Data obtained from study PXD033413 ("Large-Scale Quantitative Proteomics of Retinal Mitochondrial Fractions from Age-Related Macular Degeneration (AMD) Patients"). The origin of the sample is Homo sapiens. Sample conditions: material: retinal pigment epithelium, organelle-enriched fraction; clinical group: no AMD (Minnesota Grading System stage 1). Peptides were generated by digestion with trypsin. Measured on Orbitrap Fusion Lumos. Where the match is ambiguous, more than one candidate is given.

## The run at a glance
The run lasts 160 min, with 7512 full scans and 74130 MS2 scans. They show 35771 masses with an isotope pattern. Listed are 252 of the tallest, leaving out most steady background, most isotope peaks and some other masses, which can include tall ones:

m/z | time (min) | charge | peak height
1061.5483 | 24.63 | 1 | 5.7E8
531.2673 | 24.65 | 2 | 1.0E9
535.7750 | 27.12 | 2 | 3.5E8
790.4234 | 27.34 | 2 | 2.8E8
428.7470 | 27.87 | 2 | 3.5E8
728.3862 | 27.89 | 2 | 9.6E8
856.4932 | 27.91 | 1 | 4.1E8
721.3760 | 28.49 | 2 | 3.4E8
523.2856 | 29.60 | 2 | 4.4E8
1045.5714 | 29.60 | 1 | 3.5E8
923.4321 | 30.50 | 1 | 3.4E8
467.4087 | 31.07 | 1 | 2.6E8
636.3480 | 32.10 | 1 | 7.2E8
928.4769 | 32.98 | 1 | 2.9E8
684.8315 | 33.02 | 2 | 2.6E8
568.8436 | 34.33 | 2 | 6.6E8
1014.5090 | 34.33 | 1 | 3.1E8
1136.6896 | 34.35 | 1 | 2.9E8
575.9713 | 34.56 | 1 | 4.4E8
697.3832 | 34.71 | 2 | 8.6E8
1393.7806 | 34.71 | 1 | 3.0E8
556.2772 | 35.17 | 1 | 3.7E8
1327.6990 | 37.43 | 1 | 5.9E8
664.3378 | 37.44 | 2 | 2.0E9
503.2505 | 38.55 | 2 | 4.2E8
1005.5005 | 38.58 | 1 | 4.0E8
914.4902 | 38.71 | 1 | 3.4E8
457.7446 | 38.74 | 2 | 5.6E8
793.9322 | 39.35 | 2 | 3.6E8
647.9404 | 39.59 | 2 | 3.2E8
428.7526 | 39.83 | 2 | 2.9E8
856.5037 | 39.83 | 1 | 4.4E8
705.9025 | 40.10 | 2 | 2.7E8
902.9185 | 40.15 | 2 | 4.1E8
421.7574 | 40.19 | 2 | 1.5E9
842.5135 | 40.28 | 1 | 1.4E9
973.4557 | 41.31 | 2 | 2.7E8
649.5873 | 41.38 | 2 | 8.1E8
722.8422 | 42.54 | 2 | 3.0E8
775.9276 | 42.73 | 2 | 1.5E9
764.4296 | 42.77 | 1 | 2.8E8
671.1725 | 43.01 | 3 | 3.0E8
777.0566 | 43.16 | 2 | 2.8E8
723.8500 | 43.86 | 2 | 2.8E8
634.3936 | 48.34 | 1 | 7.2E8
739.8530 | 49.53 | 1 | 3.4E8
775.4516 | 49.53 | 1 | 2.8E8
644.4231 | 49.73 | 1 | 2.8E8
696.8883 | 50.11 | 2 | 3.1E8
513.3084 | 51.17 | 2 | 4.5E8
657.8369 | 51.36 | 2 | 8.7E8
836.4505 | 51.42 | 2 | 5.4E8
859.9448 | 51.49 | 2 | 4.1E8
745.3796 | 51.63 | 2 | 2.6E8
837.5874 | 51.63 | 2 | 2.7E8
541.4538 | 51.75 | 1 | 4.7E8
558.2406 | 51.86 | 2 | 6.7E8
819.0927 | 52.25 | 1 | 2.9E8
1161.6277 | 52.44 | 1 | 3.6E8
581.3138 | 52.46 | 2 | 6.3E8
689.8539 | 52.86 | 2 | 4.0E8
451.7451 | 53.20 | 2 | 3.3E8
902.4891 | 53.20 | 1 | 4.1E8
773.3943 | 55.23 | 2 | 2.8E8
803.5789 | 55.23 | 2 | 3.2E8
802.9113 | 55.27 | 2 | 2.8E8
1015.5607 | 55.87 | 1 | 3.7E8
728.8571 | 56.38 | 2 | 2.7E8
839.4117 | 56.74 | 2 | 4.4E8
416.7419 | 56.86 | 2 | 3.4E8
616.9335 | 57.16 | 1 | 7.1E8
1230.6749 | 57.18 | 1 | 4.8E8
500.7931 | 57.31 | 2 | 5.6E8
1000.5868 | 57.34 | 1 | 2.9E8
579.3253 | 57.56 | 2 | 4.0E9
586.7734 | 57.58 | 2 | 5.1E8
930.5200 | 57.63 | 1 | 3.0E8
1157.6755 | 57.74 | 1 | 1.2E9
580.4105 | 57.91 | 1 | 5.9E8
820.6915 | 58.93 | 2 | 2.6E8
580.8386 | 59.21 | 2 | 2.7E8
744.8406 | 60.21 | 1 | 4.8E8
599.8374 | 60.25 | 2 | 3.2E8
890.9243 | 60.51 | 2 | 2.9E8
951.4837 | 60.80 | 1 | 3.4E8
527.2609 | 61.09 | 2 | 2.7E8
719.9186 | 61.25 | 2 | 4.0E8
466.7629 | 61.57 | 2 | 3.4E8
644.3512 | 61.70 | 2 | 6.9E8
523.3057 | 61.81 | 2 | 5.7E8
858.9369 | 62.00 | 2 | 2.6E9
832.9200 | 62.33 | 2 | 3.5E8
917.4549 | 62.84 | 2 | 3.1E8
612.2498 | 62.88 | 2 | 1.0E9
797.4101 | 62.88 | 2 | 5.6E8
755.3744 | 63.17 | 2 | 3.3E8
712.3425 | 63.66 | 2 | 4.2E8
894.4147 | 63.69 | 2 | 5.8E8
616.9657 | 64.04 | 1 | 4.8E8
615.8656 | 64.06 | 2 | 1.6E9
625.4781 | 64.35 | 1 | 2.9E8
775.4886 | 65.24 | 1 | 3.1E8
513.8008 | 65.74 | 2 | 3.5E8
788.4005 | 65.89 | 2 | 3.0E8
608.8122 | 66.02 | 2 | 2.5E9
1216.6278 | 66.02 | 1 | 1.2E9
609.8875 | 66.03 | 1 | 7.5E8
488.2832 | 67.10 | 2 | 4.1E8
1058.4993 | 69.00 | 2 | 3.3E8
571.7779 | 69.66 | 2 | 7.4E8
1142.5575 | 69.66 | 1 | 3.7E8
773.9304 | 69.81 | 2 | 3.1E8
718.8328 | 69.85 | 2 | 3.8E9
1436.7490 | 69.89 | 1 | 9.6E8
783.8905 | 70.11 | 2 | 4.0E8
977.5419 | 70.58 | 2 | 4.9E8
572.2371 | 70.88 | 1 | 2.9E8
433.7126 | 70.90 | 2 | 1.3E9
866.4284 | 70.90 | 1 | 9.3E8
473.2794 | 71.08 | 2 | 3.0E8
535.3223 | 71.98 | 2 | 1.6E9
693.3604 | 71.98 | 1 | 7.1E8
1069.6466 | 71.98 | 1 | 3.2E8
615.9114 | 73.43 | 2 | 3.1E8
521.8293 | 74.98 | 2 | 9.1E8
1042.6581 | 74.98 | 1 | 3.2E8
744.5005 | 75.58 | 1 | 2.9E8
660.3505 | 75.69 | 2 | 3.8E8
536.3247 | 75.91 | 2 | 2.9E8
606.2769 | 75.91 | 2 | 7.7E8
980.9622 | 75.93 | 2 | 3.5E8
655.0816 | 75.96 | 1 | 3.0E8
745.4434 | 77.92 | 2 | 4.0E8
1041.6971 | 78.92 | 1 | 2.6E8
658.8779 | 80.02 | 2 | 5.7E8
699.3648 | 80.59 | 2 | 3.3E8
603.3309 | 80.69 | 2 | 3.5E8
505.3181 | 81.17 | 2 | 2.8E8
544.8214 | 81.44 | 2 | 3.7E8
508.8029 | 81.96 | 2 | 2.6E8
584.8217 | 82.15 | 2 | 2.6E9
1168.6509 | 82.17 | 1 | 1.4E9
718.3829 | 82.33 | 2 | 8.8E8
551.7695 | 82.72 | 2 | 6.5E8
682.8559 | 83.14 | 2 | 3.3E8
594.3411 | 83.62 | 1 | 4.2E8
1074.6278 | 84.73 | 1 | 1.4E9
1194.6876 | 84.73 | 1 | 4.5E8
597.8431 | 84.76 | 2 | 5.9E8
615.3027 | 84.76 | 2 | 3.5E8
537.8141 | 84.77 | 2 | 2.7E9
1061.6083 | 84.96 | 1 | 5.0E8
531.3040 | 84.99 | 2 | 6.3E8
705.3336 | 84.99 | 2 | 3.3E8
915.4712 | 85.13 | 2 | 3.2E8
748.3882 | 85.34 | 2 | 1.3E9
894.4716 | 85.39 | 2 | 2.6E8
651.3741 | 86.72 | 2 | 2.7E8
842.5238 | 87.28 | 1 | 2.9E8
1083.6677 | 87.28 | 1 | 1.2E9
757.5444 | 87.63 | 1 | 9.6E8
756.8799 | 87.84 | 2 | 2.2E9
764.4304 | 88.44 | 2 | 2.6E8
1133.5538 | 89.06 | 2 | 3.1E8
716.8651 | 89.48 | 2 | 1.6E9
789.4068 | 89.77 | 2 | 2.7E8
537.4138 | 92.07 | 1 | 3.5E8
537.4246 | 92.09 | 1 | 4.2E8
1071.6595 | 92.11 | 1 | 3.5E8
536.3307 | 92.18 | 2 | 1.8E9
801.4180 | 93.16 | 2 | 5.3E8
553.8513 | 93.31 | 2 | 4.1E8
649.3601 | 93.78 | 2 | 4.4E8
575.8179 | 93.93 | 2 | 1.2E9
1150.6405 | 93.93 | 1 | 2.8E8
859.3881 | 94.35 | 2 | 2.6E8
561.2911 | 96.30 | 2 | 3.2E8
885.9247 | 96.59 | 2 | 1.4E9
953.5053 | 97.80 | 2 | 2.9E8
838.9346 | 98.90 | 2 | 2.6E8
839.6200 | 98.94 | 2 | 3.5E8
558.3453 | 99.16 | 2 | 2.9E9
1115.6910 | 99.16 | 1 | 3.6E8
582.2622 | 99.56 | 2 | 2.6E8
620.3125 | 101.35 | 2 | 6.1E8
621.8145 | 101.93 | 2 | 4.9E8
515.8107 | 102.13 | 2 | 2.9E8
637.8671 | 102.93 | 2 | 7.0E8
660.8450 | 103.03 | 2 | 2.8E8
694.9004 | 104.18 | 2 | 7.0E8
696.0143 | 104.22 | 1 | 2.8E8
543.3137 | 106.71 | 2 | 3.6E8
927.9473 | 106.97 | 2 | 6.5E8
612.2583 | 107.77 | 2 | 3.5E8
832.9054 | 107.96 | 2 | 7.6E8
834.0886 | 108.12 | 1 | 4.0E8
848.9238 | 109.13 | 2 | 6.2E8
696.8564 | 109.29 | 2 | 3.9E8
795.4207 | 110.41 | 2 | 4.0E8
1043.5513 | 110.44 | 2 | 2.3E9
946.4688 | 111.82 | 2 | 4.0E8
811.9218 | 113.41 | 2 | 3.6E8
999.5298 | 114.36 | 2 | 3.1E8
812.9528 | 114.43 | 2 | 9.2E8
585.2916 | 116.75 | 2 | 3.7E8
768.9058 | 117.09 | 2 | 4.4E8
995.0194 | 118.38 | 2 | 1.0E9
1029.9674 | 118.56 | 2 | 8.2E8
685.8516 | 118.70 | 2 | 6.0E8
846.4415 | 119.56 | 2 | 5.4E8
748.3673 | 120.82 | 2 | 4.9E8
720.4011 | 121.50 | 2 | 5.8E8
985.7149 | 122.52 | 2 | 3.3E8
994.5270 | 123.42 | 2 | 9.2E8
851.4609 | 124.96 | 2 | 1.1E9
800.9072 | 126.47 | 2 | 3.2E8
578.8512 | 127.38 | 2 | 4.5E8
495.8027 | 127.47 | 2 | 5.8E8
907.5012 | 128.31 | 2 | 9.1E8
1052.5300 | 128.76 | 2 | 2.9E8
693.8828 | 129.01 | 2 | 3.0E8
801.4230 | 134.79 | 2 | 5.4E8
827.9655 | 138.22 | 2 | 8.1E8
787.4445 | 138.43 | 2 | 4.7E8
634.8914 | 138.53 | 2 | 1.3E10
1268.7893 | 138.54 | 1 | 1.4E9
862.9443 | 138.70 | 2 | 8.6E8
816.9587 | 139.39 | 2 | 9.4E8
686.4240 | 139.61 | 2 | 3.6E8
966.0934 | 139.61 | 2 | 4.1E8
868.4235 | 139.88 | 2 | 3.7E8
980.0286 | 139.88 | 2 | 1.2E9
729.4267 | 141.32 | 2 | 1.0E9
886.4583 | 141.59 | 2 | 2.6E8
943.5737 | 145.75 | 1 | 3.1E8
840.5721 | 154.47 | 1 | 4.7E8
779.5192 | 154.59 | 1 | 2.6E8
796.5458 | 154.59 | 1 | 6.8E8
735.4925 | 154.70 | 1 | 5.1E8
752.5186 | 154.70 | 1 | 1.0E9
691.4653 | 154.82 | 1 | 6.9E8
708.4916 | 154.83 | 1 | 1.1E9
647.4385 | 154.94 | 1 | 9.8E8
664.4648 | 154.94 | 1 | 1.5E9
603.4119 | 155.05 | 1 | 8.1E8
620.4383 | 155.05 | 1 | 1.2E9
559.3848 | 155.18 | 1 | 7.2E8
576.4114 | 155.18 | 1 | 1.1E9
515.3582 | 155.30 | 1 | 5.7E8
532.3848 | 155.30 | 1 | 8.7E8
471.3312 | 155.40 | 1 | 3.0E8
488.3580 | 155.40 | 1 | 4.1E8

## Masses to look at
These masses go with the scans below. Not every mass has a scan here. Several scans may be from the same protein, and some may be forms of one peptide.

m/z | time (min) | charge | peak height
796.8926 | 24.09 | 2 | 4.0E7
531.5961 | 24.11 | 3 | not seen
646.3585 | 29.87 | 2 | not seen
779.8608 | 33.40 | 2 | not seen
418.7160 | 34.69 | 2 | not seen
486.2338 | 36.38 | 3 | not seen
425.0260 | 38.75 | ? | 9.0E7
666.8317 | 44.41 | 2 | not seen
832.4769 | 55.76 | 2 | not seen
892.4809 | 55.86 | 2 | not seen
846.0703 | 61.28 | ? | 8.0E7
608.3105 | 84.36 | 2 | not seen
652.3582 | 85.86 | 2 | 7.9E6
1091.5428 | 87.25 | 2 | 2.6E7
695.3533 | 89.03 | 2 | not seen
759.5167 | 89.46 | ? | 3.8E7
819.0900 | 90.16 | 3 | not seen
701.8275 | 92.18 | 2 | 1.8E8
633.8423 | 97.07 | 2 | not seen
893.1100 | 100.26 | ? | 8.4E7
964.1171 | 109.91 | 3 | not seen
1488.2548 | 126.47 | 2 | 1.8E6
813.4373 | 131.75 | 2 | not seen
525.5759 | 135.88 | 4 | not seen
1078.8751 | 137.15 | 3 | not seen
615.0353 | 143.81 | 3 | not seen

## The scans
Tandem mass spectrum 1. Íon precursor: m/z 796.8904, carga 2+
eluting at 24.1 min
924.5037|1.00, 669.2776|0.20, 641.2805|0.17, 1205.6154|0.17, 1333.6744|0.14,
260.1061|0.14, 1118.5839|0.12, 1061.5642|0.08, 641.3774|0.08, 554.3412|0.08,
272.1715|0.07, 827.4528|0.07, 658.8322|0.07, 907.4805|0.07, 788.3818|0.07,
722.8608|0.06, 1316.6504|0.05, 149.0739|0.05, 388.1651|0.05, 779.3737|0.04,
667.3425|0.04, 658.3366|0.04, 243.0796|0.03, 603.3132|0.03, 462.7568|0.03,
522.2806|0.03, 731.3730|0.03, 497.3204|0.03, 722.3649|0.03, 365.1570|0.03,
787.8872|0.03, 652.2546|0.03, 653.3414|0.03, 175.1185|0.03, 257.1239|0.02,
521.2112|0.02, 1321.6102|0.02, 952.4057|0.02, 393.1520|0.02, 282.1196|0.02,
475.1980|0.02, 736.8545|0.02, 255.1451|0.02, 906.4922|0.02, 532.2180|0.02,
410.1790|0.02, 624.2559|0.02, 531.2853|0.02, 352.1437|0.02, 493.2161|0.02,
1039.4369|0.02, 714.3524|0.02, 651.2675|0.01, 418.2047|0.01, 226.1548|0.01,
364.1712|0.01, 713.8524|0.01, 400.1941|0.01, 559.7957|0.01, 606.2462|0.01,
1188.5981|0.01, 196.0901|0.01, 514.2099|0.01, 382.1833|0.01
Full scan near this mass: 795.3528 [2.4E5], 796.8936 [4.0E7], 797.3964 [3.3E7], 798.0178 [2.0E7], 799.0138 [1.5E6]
Leading candidate: MQQSGHPWSGPKPR
Assignment confidence: 99%
Source protein: Peroxisomal bifunctional enzyme (EHHADH, Q08426)
What each peak is: y1+ at 175.12, y2+ at 272.17, y4+ at 497.32, y5+ at 554.34, y6+ at 641.38, y7+ at 827.45, y8+ at 924.50, y8++ at 462.76, y9+ at 1061.56, y9++ at 531.29, y10+ at 1118.58, y10++ at 559.80, y11+ at 1205.62, y11++ at 603.31, y12+ at 1333.67, y12++ at 667.34, y13++ at 731.37, b2+ at 260.11, b3+ at 388.17, b4+ at 475.20, b5+ at 532.22, b6+ at 669.28, b8+ at 952.41, b9+ at 1039.44, b12+ at 1321.61, y2-NH3+ at 255.15, y8-H2O+ at 906.49, y8-NH3+ at 907.48, y9-H2O++ at 522.28, y11-NH3+ at 1188.60, y12-NH3+ at 1316.65, y12-H2O++ at 658.34, y12-NH3++ at 658.83, y13-H2O++ at 722.36, y13-NH3++ at 722.86, b2-NH3+ at 243.08, b5-H2O+ at 514.21, b6-H2O+ at 651.27, b6-NH3+ at 652.25, a6+ at 641.28, precursor-H2O++ at 787.89, precursor-NH3++ at 788.38, internal PK at 226.15, internal QQ at 257.12, internal SGH at 282.12, internal QSGH at 410.18, internal PWSGPK at 653.34

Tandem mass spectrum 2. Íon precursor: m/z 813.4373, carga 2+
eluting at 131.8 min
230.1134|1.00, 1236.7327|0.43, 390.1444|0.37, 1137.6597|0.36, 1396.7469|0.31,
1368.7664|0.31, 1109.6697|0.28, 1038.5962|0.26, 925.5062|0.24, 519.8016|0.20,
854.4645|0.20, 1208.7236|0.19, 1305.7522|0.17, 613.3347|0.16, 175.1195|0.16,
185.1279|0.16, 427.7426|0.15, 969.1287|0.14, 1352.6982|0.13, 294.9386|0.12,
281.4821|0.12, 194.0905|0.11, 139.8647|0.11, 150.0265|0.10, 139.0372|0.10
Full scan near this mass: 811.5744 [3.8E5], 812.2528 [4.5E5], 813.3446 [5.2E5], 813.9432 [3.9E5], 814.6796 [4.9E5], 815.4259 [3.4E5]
Leading candidate: RVEDILQALVVC[Carbamidomethyl]PN
Assignment confidence: 99%
Source protein: Zinc finger FYVE domain-containing protein 26 (ZFYVE26, Q68DK2)
What each peak is: y2+ at 230.11, y3+ at 390.14, b5+ at 613.33, b7+ at 854.46, b7++ at 427.74, b8+ at 925.51, b9+ at 1038.60, b9++ at 519.80, b10+ at 1137.66, b11+ at 1236.73, b12+ at 1396.75, y12-H2O+ at 1352.70, a10+ at 1109.67, a12+ at 1368.77, internal AL at 185.13

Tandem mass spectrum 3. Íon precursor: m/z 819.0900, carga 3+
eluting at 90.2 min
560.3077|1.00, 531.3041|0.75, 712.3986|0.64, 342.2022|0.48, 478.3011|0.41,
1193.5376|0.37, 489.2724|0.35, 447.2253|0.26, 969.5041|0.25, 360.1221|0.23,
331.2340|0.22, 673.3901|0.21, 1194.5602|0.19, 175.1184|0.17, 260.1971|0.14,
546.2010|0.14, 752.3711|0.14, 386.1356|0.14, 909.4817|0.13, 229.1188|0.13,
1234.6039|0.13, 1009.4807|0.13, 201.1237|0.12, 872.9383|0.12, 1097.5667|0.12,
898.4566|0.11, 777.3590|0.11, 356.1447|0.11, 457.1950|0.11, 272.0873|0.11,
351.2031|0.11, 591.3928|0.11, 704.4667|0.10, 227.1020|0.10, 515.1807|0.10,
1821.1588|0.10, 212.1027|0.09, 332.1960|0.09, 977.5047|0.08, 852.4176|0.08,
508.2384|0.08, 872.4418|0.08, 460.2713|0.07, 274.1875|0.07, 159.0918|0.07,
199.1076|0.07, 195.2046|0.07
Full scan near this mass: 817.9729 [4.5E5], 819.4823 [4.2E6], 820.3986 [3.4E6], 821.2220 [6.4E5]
Leading candidate: SDSVIHLQEIVHQAADPETLPR
Assignment confidence: 90%
Source protein: Zinc finger FYVE domain-containing protein 26 (ZFYVE26, Q68DK2)
What each peak is: y1+ at 175.12, y6+ at 712.40, y8+ at 898.46, y9+ at 969.50, y10+ at 1097.57, y11+ at 1234.60, y17++ at 977.50, b9+ at 1009.48, b16++ at 872.44, b3-H2O+ at 272.09, internal EIV at 342.20, b16++ M+1 at 872.94

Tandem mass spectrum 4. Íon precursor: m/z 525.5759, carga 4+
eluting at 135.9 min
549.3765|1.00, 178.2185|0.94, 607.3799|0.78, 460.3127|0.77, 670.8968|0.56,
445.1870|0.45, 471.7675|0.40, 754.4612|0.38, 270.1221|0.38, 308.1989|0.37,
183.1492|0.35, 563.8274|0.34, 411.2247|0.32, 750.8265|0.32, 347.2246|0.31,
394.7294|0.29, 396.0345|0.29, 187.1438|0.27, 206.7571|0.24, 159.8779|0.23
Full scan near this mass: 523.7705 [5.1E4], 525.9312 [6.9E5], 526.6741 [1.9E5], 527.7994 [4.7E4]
Leading candidate: KLPPLPLTLALGAFLNHRK
Assignment confidence: 60%
Close rivals: another sequence or form (prob. 40%)
Source protein: Mitochondrial import receptor subunit TOM40 homolog (TOMM40, O96008), if the peptide is right
What each peak is: y8++ at 471.77, y10++ at 563.83, y12++ at 670.90, b5+ at 549.38, internal LPP at 308.20

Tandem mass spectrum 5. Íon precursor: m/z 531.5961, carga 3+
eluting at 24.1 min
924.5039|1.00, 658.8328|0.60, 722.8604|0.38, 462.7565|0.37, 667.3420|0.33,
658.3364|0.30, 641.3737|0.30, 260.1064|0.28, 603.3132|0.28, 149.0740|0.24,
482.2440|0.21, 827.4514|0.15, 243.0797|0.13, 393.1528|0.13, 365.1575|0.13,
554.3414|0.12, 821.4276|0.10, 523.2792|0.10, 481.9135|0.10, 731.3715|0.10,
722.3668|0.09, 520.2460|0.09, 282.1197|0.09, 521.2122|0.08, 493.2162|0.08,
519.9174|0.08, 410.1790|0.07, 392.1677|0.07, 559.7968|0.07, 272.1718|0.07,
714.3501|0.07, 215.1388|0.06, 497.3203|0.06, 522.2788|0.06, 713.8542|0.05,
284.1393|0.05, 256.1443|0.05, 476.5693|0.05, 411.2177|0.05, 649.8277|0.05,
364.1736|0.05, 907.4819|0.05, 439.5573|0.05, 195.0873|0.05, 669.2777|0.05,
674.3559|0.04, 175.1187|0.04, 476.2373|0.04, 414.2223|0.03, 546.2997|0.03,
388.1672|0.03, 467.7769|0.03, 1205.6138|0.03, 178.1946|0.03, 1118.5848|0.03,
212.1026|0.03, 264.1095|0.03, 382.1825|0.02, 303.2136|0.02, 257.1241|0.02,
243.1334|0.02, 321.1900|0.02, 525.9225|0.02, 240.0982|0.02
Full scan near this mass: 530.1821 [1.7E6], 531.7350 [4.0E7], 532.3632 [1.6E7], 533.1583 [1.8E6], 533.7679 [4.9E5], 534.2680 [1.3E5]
The same neutral mass as scan 1, in a different charge state and at about the same time. Shared peaks include that scan's y8+, y8++, y10+, y10++, y11+, y11++, y12++ and y13++.
Leading candidate: MQQSGHPWSGPKPR
Assignment confidence: 99%
Source protein: Peroxisomal bifunctional enzyme (EHHADH, Q08426)
What each peak is: y1+ at 175.12, y2+ at 272.17, y4+ at 497.32, y5+ at 554.34, y6+ at 641.37, y6++ at 321.19, y7+ at 827.45, y8+ at 924.50, y8++ at 462.76, y10+ at 1118.58, y10++ at 559.80, y11+ at 1205.61, y11++ at 603.31, y12++ at 667.34, y13++ at 731.37, b2+ at 260.11, b3+ at 388.17, b6+ at 669.28, y8-NH3+ at 907.48, y9-H2O++ at 522.28, y12-H2O++ at 658.34, y12-NH3++ at 658.83, y13-H2O++ at 722.37, y13-NH3++ at 722.86, b2-NH3+ at 243.08, precursor-NH3+++ at 525.92, internal GH at 195.09, internal PW-CO at 256.14, internal QQ at 257.12, internal SGH-H2O at 264.11, internal SGH at 282.12, internal PW at 284.14, internal QSGH at 410.18

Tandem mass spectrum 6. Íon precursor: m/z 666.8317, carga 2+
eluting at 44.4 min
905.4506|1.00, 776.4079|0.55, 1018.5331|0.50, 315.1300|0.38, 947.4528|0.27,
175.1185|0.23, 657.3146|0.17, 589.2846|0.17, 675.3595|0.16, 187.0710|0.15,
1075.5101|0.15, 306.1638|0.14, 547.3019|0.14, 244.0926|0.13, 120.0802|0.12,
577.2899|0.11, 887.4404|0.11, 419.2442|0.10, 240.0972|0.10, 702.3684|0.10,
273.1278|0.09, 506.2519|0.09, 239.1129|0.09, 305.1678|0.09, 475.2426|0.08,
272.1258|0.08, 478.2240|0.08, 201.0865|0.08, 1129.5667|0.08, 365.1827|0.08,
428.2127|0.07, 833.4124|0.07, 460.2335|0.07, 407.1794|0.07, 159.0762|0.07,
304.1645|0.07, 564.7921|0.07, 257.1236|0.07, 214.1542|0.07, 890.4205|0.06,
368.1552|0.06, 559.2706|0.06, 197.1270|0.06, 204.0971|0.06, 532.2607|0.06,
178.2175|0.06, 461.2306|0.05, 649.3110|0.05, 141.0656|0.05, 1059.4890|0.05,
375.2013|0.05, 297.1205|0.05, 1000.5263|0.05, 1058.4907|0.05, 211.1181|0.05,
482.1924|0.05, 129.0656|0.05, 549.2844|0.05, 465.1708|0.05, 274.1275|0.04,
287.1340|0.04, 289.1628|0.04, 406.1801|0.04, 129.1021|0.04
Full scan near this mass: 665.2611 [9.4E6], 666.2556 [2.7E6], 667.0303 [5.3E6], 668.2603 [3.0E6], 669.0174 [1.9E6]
Leading candidate: ADQIETQQLMR
Assignment confidence: 99%
Source protein: EH domain-containing protein 1 (EHD1, Q9H4M9) (or a close relative)
What each peak is: y1+ at 175.12, y3+ at 419.24, y4+ at 547.30, y5+ at 675.36, y6+ at 776.41, y7+ at 905.45, y8+ at 1018.53, b2+ at 187.07, b3+ at 315.13, b4+ at 428.21, y7-H2O+ at 887.44, y8-H2O+ at 1000.53, y9-NH3+ at 1129.57, y9-H2O++ at 564.79, b3-H2O+ at 297.12, a2+ at 159.08, a3+ at 287.13, internal DQ at 244.09
Probable co-eluting peptide: QQQGGMINWNR, 2+, precursor 666.32. Ions: b2+ at 257.12, y2+ at 289.16, y3+ at 475.24, y4+ at 589.28, y5+ at 702.37, y6+ at 833.41, y8+ at 947.45, y9+ at 1075.51

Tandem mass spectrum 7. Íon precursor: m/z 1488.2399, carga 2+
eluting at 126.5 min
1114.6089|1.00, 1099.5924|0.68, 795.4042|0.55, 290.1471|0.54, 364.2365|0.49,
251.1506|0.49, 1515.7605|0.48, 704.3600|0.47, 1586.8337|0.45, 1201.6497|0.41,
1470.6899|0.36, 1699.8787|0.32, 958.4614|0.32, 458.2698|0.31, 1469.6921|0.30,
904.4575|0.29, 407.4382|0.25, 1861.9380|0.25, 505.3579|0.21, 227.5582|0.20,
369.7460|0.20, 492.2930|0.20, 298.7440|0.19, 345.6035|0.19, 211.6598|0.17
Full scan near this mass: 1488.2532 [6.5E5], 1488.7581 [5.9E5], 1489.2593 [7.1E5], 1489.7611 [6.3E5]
Leading candidate: LHLQSTDYGNFLANEASPLTVSVIDDR
Assignment confidence: 99%
Source protein: V-type proton ATPase subunit d 1 (ATP6V0D1, P61421)
What each peak is: y2+ at 290.15, y6+ at 704.36, y8+ at 904.46, y10+ at 1114.61, y11+ at 1201.65, y14+ at 1515.76, y15+ at 1586.83, y16+ at 1699.88, b2+ at 251.15, b3+ at 364.24, b4+ at 492.29, b7+ at 795.40, b8+ at 958.46

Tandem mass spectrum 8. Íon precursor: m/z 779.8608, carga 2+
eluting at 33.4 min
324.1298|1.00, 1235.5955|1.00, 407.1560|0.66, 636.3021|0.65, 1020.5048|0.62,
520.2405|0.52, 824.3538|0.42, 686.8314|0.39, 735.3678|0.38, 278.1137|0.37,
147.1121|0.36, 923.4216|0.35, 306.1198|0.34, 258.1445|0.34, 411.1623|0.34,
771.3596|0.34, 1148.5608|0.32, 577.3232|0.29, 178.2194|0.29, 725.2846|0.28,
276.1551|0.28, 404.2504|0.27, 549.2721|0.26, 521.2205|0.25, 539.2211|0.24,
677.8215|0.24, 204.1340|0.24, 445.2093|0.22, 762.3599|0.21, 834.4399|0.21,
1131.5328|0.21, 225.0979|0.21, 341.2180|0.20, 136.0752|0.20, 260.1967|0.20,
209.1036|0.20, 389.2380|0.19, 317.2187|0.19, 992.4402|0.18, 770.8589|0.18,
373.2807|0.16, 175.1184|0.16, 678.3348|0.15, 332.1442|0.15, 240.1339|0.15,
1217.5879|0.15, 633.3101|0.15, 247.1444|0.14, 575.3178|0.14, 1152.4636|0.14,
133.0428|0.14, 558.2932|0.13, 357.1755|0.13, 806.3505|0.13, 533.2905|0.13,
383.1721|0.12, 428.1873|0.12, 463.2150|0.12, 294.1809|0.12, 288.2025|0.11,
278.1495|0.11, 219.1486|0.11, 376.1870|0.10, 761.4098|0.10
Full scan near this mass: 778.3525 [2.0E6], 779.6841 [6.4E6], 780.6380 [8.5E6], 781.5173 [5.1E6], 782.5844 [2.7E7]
Leading candidate: DAHSQGEVVSC[Carbamidomethyl]LEK
Assignment confidence: 99%
Source protein: Golgi apparatus protein 1 (GLG1, Q92896)
What each peak is: y1+ at 147.11, y2+ at 276.16, y3+ at 389.24, y4+ at 549.27, y5+ at 636.30, y6+ at 735.37, y7+ at 834.44, y9+ at 1020.50, y10+ at 1148.56, y11+ at 1235.60, y12++ at 686.83, b3+ at 324.13, b4+ at 411.16, b5+ at 539.22, b7+ at 725.28, b8+ at 824.35, b9+ at 923.42, y2-H2O+ at 258.14, y10-NH3+ at 1131.53, y11-H2O+ at 1217.59, y12-H2O++ at 677.82, b3-H2O+ at 306.12, b8-H2O+ at 806.35, b10-H2O+ at 992.44, b11-H2O+ at 1152.46, precursor-H2O++ at 770.86, internal AH at 209.10, internal HS at 225.10, immonium C(cam) at 133.04

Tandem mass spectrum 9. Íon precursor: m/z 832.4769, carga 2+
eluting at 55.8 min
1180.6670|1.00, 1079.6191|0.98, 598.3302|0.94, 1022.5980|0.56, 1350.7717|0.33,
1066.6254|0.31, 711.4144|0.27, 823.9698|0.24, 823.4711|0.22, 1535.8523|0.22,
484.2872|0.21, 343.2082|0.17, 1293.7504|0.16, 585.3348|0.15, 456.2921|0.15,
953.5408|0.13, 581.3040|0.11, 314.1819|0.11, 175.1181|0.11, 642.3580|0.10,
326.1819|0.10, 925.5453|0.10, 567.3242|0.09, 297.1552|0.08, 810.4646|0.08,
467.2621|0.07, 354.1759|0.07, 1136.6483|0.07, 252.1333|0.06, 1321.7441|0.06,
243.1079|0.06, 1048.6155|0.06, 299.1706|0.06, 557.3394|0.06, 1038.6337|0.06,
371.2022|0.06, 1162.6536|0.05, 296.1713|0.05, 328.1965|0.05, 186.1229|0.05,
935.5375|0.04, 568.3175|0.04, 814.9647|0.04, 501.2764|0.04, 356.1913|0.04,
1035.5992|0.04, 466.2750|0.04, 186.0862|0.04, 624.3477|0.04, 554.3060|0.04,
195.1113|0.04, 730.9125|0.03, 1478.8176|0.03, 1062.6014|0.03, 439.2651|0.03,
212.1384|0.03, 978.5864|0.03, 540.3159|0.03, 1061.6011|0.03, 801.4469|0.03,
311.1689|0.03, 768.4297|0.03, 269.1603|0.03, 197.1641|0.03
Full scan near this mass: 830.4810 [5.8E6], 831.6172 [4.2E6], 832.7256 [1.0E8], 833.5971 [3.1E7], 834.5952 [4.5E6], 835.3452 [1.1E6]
Leading candidate: KGQGLTGPTLLPGTPAR
Assignment confidence: 99%
Source protein: Peroxisomal bifunctional enzyme (EHHADH, Q08426)
What each peak is: y1+ at 175.12, y3+ at 343.21, y5+ at 501.28, y6+ at 598.33, y7+ at 711.41, y9+ at 925.55, y10+ at 1022.60, y11+ at 1079.62, y11++ at 540.32, y12+ at 1180.67, y13+ at 1293.75, y14+ at 1350.77, y15+ at 1478.82, y16+ at 1535.85, y16++ at 768.43, b2+ at 186.12, b3+ at 314.18, b4+ at 371.20, b5+ at 484.29, b6+ at 585.33, b7+ at 642.36, b10+ at 953.54, b11+ at 1066.63, b14+ at 1321.74, y3-NH3+ at 326.18, y6-NH3+ at 581.30, y11-H2O+ at 1061.60, y11-NH3+ at 1062.60, y12-H2O+ at 1162.65, y15-H2O++ at 730.91, b3-H2O+ at 296.17, b3-NH3+ at 297.16, b4-NH3+ at 354.18, b5-H2O+ at 466.28, b5-NH3+ at 467.26, b6-H2O+ at 567.32, b7-H2O+ at 624.35, b10-H2O+ at 935.54, b11-H2O+ at 1048.62, a5+ at 456.29, a6+ at 557.34, a11+ at 1038.63, precursor-H2O++ at 823.47, precursor-NH3++ at 823.97, internal GQ at 186.09, internal GQG at 243.11, internal QGL at 299.17, internal GQGL at 356.19

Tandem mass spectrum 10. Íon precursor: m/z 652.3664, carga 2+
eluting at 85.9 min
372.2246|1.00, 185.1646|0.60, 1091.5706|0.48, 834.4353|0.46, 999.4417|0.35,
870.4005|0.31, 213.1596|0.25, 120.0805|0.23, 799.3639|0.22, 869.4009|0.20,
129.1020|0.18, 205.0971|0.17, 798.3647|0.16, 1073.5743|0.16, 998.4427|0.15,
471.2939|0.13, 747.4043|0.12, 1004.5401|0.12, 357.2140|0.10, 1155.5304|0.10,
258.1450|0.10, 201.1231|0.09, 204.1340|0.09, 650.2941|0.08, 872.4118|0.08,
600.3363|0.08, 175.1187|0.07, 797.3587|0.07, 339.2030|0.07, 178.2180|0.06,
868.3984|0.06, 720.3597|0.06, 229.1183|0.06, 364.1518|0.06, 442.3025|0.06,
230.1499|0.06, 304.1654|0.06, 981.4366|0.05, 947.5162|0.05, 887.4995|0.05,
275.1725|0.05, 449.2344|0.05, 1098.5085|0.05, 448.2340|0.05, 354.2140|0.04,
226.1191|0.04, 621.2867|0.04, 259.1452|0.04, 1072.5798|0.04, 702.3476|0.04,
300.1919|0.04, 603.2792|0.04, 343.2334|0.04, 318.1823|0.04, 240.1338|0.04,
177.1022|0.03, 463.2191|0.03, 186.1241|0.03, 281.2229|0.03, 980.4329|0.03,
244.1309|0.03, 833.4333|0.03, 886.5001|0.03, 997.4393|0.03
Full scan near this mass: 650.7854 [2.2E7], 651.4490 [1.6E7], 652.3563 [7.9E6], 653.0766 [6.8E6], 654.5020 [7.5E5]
Leading candidate: VLSGISFEVPAGK
Assignment confidence: 99%
Source protein: Iron-sulfur clusters transporter ABCB7, mitochondrial (ABCB7, O75027)
What each peak is: y2+ at 204.13, y3+ at 275.17, y4+ at 372.22, y5+ at 471.29, y6+ at 600.34, y7+ at 747.40, y8+ at 834.44, y9+ at 947.52, y10+ at 1004.54, y11+ at 1091.57, b2+ at 213.16, b3+ at 300.19, b4+ at 357.21, b8+ at 833.43, y1-H2O+ at 129.10, y2-H2O+ at 186.12, y3-NH3+ at 258.15, y4-H2O+ at 354.21, b4-H2O+ at 339.20, a2+ at 185.16, internal LS at 201.12, internal PAG at 226.12, internal EV at 229.12, internal SFE at 364.15, internal SFEV at 463.22, immonium F at 120.08
Probable co-eluting peptide: FGVEAFSDC[Carbamidomethyl]LR, 2+, precursor 650.80. Ions: y1+ at 175.12, b2+ at 205.10, b3+ at 304.17, y3+ at 448.23, y5+ at 650.29, y6+ at 797.36, y7+ at 868.40, y8+ at 997.44

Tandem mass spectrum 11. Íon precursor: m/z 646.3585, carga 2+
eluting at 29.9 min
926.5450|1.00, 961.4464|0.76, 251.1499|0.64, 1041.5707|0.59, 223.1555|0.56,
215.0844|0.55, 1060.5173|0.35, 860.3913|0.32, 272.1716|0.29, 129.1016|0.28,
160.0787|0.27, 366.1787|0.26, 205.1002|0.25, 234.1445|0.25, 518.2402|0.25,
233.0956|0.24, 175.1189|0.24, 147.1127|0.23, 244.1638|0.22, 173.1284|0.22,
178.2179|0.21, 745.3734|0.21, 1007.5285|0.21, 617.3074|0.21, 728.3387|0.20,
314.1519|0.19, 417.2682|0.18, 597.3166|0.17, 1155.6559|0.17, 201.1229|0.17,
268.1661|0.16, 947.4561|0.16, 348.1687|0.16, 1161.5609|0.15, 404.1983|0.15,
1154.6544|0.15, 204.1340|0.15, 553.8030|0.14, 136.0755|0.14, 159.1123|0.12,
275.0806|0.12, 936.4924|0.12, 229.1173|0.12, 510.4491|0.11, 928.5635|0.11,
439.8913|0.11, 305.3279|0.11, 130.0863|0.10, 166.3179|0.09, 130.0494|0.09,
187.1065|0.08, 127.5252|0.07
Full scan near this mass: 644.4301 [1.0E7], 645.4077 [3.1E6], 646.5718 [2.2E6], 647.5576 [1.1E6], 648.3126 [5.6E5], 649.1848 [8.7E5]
Leading candidate: HLDPIRENLGK
Assignment confidence: 99%
Source protein: Receptor-interacting serine/threonine-protein kinase 1 (RIPK1, Q13546)
What each peak is: y1+ at 147.11, y2+ at 204.13, y8+ at 926.55, y9+ at 1041.57, y10+ at 1154.65, b2+ at 251.15, b3+ at 366.18, y1-H2O+ at 129.10, y1-NH3+ at 130.09, y2-NH3+ at 187.11, b3-H2O+ at 348.17, a2+ at 223.16, y10+ M+1 at 1155.66
Probable co-eluting peptide: MTVTDQVNC[Carbamidomethyl]PK, 2+, precursor 646.80. Ions: b2+ at 233.10, y2+ at 244.16, y3+ at 404.20, y4+ at 518.24, y5+ at 617.31, y7+ at 860.39, y8+ at 961.45, y9+ at 1060.52, y10+ at 1161.56

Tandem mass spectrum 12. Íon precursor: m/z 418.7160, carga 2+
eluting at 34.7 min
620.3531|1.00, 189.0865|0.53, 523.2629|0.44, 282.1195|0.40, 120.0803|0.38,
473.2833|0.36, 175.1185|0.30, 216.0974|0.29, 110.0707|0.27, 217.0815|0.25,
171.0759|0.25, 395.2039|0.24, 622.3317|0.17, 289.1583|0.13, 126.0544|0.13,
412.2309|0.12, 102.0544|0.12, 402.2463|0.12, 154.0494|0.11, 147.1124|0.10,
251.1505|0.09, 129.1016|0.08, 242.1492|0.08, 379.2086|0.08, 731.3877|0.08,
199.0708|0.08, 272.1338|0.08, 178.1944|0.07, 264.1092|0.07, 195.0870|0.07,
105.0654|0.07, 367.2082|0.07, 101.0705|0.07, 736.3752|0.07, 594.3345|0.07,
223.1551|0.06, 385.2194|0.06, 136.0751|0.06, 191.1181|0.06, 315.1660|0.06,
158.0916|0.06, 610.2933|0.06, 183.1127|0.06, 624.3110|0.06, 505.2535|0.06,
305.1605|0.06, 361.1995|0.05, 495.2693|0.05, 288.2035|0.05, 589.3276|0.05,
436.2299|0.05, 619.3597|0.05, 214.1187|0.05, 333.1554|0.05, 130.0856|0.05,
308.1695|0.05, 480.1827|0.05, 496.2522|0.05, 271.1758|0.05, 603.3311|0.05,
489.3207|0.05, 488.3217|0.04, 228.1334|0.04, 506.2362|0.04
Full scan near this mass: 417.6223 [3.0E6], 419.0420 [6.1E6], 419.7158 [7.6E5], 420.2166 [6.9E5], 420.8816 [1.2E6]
Leading candidate: SEFANLR
Assignment confidence: 99%
Source protein: Coiled-coil domain-containing protein 90B, mitochondrial (CCDC90B, Q9GZT6)
What each peak is: y1+ at 175.12, y2+ at 288.20, y3+ at 402.25, y4+ at 473.28, y5+ at 620.35, b2+ at 217.08, y1-NH3+ at 158.09, y2-NH3+ at 271.18, y3-NH3+ at 385.22, y5-NH3+ at 603.33, y6-H2O+ at 731.39, b2-H2O+ at 199.07, a2+ at 189.09, internal NL at 228.13, internal FAN at 333.16, immonium E at 102.05, immonium F at 120.08

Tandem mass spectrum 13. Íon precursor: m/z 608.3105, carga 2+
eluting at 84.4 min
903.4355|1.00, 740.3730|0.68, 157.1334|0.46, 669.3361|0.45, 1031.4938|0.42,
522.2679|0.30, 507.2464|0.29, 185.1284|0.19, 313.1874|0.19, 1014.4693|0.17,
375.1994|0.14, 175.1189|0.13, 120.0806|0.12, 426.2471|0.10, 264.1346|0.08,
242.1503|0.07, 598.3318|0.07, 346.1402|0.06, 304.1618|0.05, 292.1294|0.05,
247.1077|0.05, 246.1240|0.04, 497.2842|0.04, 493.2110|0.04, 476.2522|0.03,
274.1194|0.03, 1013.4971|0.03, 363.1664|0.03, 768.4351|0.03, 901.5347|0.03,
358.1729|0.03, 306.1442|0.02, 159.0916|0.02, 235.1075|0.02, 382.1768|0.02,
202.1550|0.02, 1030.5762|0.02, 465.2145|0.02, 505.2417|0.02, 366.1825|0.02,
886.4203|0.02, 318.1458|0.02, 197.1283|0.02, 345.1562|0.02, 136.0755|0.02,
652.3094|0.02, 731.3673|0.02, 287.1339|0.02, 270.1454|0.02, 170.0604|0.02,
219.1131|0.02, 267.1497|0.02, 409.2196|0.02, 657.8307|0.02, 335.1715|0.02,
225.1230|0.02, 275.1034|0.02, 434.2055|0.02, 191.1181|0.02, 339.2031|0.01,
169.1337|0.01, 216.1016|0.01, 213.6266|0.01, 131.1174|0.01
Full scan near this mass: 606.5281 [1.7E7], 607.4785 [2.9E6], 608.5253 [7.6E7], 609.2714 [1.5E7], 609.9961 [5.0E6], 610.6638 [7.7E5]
Leading candidate: ALQYAFFAER
Assignment confidence: 99%
Source protein: Peroxisomal bifunctional enzyme (EHHADH, Q08426)
What each peak is: y1+ at 175.12, y2+ at 304.16, y3+ at 375.20, y4+ at 522.27, y5+ at 669.34, y5++ at 335.17, y6+ at 740.37, y7+ at 903.44, y8+ at 1031.49, b2+ at 185.13, b3+ at 313.19, b4+ at 476.25, y2-NH3+ at 287.13, y3-NH3+ at 358.17, y4-NH3+ at 505.24, y5-NH3+ at 652.31, y8-NH3+ at 1014.47, y8-H2O++ at 507.25, a2+ at 157.13, internal AF-CO at 191.12, internal AF at 219.11, internal YA at 235.11, internal LQ at 242.15, internal QY-CO at 264.13, internal QY at 292.13, internal QYA at 363.17, internal AFF at 366.18, internal YAF at 382.18, immonium F at 120.08, immonium Y at 136.08

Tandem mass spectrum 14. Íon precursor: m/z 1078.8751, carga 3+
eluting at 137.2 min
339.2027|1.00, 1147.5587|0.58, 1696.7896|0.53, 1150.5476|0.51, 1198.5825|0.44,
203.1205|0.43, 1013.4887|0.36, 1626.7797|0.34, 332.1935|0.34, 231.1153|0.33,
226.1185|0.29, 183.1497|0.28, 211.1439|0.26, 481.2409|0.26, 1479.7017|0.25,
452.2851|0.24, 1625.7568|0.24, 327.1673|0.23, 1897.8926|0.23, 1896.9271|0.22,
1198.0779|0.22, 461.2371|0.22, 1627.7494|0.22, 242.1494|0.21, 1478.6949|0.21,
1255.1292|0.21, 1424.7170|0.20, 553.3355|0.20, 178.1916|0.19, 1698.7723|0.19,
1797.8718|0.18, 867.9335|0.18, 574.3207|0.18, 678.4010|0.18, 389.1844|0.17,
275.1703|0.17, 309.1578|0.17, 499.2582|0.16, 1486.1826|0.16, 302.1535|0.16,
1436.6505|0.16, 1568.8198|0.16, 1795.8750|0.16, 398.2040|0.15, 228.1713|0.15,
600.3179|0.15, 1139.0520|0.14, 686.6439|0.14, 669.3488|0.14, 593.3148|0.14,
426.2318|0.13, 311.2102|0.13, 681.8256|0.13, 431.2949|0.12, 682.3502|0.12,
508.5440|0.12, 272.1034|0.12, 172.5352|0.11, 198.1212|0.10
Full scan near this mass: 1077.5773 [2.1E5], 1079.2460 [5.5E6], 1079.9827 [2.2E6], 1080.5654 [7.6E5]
Leading candidate: VMASPLQITPQTATVAFDNVHFEYIEGQK
Assignment confidence: 99%
Source protein: Iron-sulfur clusters transporter ABCB7, mitochondrial (ABCB7, O75027)
What each peak is: y2+ at 275.17, y3+ at 332.19, y4+ at 461.24, y5+ at 574.32, y8+ at 1013.49, y9+ at 1150.55, y12+ at 1478.69, y13+ at 1625.76, y14+ at 1696.79, y15+ at 1795.88, y16+ at 1896.93, y20++ at 1147.56, y21++ at 1198.08, b2+ at 231.12, b3+ at 302.15, b4+ at 389.18, y20-NH3++ at 1139.05, a2+ at 203.12, internal TPQ-H2O at 309.16, internal TPQ at 327.17, internal PLQ at 339.20, internal PQTA at 398.20, internal SPLQ at 426.23, internal PLQI at 452.29, internal PLQIT at 553.34, y21++ M+1 at 1198.58, y12+ M+1 at 1479.70

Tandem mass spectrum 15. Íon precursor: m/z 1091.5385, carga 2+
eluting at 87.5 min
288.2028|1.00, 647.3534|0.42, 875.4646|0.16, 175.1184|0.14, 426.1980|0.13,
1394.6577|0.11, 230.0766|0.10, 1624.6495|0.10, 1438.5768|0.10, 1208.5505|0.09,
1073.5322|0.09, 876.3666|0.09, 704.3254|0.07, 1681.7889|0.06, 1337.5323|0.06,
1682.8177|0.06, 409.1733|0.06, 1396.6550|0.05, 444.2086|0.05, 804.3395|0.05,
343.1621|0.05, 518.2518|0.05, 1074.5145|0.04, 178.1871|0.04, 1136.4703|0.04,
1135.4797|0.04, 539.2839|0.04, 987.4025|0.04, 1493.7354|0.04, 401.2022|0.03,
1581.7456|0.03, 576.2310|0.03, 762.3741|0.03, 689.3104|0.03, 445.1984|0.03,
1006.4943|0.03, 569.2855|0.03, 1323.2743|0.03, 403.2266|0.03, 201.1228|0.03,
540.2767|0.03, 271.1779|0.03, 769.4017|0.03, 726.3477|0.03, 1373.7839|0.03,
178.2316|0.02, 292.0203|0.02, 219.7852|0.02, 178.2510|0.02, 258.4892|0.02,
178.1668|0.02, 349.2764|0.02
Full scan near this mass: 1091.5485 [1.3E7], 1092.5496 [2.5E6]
Leading candidate: LSEAVTSVSVSDEAITQTMGR with an M+1 precursor
Assignment confidence: 90%
Source protein: Threonine synthase-like 2 (THNSL2, Q86YJ6)
What each peak is: y1+ at 175.12, y9+ at 1006.49, y11+ at 1208.55, y13+ at 1394.66, y14+ at 1493.74, y16+ at 1681.79, b2+ at 201.12, b4+ at 401.20, y13-NH3++ at 689.31, b8-H2O+ at 769.40

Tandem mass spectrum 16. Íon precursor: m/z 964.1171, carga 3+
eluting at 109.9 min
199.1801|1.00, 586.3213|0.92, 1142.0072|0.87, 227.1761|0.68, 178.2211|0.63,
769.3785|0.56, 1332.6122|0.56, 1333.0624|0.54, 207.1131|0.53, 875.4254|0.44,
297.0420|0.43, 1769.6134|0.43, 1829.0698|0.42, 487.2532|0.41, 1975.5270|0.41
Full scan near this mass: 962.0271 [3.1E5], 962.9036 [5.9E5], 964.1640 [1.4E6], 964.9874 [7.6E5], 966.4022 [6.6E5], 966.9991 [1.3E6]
Leading candidate: LLSFFGYDQAESEVEKYDENLHEK
Assignment confidence: 60%
Close rivals: another sequence or form (prob. 40%)
Source protein: Intermembrane lipid transfer protein VPS13D (VPS13D, Q5THJ4), if the peptide is right
What each peak is: y3++ at 207.11, y6+ at 769.38, y19++ at 1142.01, y22++ at 1332.61, b2+ at 227.18, a2+ at 199.18

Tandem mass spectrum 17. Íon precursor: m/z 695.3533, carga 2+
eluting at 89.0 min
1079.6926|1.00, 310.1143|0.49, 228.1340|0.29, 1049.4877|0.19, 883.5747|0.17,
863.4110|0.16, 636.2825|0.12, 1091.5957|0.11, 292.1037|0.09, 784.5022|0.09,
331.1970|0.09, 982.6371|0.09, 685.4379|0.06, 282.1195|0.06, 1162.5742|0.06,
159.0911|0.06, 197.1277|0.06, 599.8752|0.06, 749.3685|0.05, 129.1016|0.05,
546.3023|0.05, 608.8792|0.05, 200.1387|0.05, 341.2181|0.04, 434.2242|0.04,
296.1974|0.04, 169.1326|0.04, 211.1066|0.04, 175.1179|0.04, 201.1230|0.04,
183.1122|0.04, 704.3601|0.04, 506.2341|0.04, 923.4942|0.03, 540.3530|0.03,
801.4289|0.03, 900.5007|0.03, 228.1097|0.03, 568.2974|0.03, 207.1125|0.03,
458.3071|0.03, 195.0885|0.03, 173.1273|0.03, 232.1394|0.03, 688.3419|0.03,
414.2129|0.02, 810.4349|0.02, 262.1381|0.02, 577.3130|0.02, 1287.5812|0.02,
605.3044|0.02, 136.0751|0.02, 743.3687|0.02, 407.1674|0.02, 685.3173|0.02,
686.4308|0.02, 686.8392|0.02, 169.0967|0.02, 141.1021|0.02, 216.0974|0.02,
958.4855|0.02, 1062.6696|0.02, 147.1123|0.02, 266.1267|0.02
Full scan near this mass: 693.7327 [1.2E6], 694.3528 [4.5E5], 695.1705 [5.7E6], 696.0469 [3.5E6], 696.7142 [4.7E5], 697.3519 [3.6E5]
Leading candidate: LNIWNISDTADK
Assignment confidence: 99%
Source protein: WD repeat-containing protein 7 (WDR7, Q9Y4E6)
What each peak is: y1+ at 147.11, y2+ at 262.14, y4+ at 434.22, y6+ at 636.28, y7+ at 749.37, y8+ at 863.41, y9+ at 1049.49, y10+ at 1162.57, b2+ at 228.13, b3+ at 341.22, y1-H2O+ at 129.10, b2-NH3+ at 211.11, a2+ at 200.14, precursor-NH3++ at 686.84, internal NIW at 414.21, immonium W at 159.09
Probable co-eluting peptide: DGHPVVVNILIGR, 2+, precursor 694.90. Ions: y1+ at 175.12, y2+ at 232.14, b3+ at 310.11, b4+ at 407.17, y4+ at 458.31, b5+ at 506.23, b6+ at 605.30, y6+ at 685.44, y7+ at 784.50, y8+ at 883.57, y9+ at 982.64, y10+ at 1079.69

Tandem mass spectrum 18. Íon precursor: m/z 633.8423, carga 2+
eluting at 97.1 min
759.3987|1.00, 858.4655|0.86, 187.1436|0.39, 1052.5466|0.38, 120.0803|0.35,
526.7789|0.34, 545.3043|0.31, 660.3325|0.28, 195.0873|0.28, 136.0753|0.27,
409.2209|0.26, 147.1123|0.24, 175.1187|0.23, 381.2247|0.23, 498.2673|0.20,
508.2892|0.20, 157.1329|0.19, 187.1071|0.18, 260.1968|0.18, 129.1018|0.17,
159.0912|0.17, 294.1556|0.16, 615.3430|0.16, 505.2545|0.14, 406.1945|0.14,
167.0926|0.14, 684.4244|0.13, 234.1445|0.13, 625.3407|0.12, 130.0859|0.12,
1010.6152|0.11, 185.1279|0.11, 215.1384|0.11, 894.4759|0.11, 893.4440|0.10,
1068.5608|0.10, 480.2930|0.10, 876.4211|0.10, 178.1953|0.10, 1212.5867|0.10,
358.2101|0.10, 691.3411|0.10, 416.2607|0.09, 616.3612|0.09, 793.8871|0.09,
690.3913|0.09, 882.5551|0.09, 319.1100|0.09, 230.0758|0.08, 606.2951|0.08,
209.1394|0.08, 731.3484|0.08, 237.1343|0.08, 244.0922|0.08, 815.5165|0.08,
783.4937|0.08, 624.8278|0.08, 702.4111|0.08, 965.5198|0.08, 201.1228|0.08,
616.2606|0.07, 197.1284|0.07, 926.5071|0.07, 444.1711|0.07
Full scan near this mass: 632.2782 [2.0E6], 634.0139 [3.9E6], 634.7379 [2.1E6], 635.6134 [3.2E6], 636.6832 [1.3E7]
Leading candidate: TLGHVVDEIQR
Assignment confidence: 99%
Source protein: Peroxisomal bifunctional enzyme (EHHADH, Q08426)
What each peak is: y1+ at 175.12, y3+ at 416.26, y4+ at 545.30, y5+ at 660.33, y6+ at 759.40, y7+ at 858.47, y8++ at 498.27, y9+ at 1052.55, y9++ at 526.78, b2+ at 215.14, b4+ at 409.22, b5+ at 508.29, b2-H2O+ at 197.13, a2+ at 187.14, a4+ at 381.22, a5+ at 480.29, internal GH-CO at 167.09, internal GH at 195.09, internal HV-CO at 209.14, internal HV at 237.13, internal GHV at 294.16

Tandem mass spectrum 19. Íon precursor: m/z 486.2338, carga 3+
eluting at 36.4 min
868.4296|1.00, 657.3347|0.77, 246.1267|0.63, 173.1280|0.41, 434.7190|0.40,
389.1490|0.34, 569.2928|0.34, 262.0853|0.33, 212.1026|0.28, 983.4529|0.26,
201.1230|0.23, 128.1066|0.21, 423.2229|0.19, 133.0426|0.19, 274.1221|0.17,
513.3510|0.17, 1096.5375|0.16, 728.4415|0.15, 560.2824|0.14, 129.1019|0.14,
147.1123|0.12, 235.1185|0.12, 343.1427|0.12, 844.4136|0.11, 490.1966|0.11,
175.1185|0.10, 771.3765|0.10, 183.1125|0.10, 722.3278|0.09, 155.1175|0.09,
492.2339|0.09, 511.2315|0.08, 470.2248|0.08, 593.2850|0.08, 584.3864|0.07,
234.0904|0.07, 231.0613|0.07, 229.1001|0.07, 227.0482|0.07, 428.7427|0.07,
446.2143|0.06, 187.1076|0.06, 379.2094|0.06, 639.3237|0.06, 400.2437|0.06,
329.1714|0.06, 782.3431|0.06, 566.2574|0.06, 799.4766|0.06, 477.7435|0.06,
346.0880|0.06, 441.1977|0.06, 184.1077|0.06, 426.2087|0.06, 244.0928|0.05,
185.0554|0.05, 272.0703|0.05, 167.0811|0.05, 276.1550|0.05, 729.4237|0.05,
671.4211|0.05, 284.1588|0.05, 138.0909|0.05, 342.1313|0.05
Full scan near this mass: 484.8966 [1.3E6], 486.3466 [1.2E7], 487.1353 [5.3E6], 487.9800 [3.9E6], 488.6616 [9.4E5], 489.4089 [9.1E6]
Leading candidate: VTC[Carbamidomethyl]LDPNPHFEK
Assignment confidence: 99%
Source protein: Thiol S-methyltransferase TMT1B (TMT1B, Q6UX53)
What each peak is: y1+ at 147.11, y2+ at 276.16, y3+ at 423.22, y4+ at 560.28, y5+ at 657.33, y5++ at 329.17, y6+ at 771.38, y7+ at 868.43, y7++ at 434.72, y8+ at 983.45, y8++ at 492.23, y9+ at 1096.54, b2+ at 201.12, y1-H2O+ at 129.10, y5-H2O+ at 639.32, y7-NH3++ at 426.21, b2-H2O+ at 183.11, b3-H2O+ at 343.14, b7-H2O+ at 782.34, a2+ at 173.13, internal PN-CO at 184.11, internal PN at 212.10, internal TC[Carbamidomethyl]-CO at 234.09, internal PH at 235.12, internal C[Carbamidomethyl]L-CO at 246.13, internal TC[Carbamidomethyl] at 262.09, internal C[Carbamidomethyl]L at 274.12, internal C[Carbamidomethyl]LD at 389.15, internal PNPH at 446.21, internal TC[Carbamidomethyl]LD at 490.20, internal PHFE at 511.23, internal PNPHF at 593.29, internal PNPHFE at 722.33, immonium C(cam) at 133.04

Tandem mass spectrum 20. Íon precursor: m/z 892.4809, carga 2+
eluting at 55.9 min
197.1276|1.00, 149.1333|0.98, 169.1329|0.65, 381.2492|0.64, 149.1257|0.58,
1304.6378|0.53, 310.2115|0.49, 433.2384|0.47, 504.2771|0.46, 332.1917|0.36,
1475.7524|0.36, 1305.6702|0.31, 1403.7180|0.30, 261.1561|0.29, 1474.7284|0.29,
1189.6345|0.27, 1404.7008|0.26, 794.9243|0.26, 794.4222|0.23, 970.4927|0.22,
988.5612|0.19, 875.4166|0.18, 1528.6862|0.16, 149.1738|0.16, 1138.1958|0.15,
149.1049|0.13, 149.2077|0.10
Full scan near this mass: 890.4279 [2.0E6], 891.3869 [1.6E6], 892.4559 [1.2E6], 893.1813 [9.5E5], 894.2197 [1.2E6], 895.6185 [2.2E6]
Leading candidate: PVIAVDSDKNQLATANK
Assignment confidence: 99%
Source protein: Peroxisomal bifunctional enzyme (EHHADH, Q08426)
What each peak is: y2+ at 261.16, y3+ at 332.19, y4+ at 433.24, y5+ at 504.28, y11+ at 1189.63, y12+ at 1304.64, y13+ at 1403.72, y14+ at 1474.73, y15++ at 794.42, b2+ at 197.13, b3+ at 310.21, b4+ at 381.25, a2+ at 169.13, y15++ M+1 at 794.92

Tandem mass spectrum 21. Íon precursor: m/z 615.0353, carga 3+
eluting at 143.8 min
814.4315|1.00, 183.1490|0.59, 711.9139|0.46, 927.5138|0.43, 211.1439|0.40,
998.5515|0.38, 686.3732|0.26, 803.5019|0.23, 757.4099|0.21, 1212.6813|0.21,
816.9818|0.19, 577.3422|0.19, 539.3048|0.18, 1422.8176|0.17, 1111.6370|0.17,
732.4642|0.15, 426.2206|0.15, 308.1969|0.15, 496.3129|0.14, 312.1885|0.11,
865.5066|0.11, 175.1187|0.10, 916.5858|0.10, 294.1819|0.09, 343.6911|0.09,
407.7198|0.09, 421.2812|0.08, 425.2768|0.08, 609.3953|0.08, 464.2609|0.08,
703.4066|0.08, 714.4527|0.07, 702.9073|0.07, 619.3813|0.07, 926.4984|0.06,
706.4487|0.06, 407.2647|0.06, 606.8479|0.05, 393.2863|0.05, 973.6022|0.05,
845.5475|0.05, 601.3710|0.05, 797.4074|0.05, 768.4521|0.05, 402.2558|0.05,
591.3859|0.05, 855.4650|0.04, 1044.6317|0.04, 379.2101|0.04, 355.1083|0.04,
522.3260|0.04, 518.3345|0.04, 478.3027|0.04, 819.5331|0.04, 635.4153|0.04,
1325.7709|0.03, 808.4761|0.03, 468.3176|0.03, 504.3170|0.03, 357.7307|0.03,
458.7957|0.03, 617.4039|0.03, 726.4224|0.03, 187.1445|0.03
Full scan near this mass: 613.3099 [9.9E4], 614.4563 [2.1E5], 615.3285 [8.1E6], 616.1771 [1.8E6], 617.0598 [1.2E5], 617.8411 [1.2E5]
Leading candidate: LPPLPLTLALGAFLNHR
Assignment confidence: 99%
Source protein: Mitochondrial import receptor subunit TOM40 homolog (TOMM40, O96008)
What each peak is: y1+ at 175.12, y3+ at 426.22, y4+ at 539.30, y5+ at 686.37, y5++ at 343.69, y6+ at 757.41, y6++ at 379.21, y7+ at 814.43, y7++ at 407.72, y8+ at 927.51, y8++ at 464.26, y9+ at 998.55, y10+ at 1111.64, y11+ at 1212.68, y11++ at 606.85, y12+ at 1325.77, y13+ at 1422.82, y13++ at 711.91, y14++ at 768.45, y15++ at 816.98, y16++ at 865.51, y16+++ at 577.34, b2+ at 211.14, b3+ at 308.20, b4+ at 421.28, b5+ at 518.33, b7+ at 732.46, b8+ at 845.55, b9+ at 916.59, y7-NH3+ at 797.41, y13-H2O++ at 702.91, y13-NH3++ at 703.41, y15-NH3++ at 808.48, b7-H2O+ at 714.45, a2+ at 183.15, a4+ at 393.29, internal LPLT at 425.28, internal PLTLA at 496.31, internal PLPLT at 522.33, internal PLTLAL at 609.40, internal PPLPLT at 619.38, internal PLPLTL at 635.42

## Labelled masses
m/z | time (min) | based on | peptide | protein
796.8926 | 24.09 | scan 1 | MQQSGHPWSGPKPR | EHHADH
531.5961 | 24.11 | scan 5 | MQQSGHPWSGPKPR | EHHADH
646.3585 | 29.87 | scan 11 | HLDPIRENLGK | RIPK1
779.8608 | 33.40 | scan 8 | DAHSQGEVVSC[Carbamidomethyl]LEK | GLG1
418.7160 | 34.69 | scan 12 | SEFANLR | CCDC90B
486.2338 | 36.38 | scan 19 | VTC[Carbamidomethyl]LDPNPHFEK | TMT1B
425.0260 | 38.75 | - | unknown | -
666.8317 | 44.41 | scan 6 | ADQIETQQLMR | EHD1 (or a close relative)
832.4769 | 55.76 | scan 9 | KGQGLTGPTLLPGTPAR | EHHADH
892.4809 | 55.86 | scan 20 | PVIAVDSDKNQLATANK | EHHADH
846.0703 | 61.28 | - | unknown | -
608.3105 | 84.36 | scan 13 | ALQYAFFAER | EHHADH
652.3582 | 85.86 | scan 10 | VLSGISFEVPAGK | ABCB7
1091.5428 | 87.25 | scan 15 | LSEAVTSVSVSDEAITQTMGR with an M+1 precursor | THNSL2
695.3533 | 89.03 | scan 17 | LNIWNISDTADK | WDR7
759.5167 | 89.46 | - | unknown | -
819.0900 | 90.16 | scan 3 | SDSVIHLQEIVHQAADPETLPR | ZFYVE26
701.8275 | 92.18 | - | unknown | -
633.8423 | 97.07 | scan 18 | TLGHVVDEIQR | EHHADH
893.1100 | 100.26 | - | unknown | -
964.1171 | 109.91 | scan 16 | LLSFFGYDQAESEVEKYDENLHEK (uncertain) | VPS13D, if the peptide is right
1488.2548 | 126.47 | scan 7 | LHLQSTDYGNFLANEASPLTVSVIDDR | ATP6V0D1
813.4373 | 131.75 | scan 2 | RVEDILQALVVC[Carbamidomethyl]PN | ZFYVE26
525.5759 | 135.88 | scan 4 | KLPPLPLTLALGAFLNHRK (uncertain) | TOMM40, if the peptide is right
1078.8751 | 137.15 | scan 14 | VMASPLQITPQTATVAFDNVHFEYIEGQK | ABCB7
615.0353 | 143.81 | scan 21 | LPPLPLTLALGAFLNHR | TOMM40

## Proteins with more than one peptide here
- Scans 1, 5, 9, 13, 18 and 20: 5 peptides of Peroxisomal bifunctional enzyme (EHHADH, Q08426). These scans cover residues 75-85, 267-276, 322-338, 351-364 and 535-551 of its 723 residues.
- Scans 2 and 3: 2 peptides of Zinc finger FYVE domain-containing protein 26 (ZFYVE26, Q68DK2). These scans cover residues 49-62 and 1740-1761 of its 2539 residues.
- Scans 10 and 14: 2 peptides of Iron-sulfur clusters transporter ABCB7, mitochondrial (ABCB7, O75027). These scans cover residues 458-499 of its 752 residues.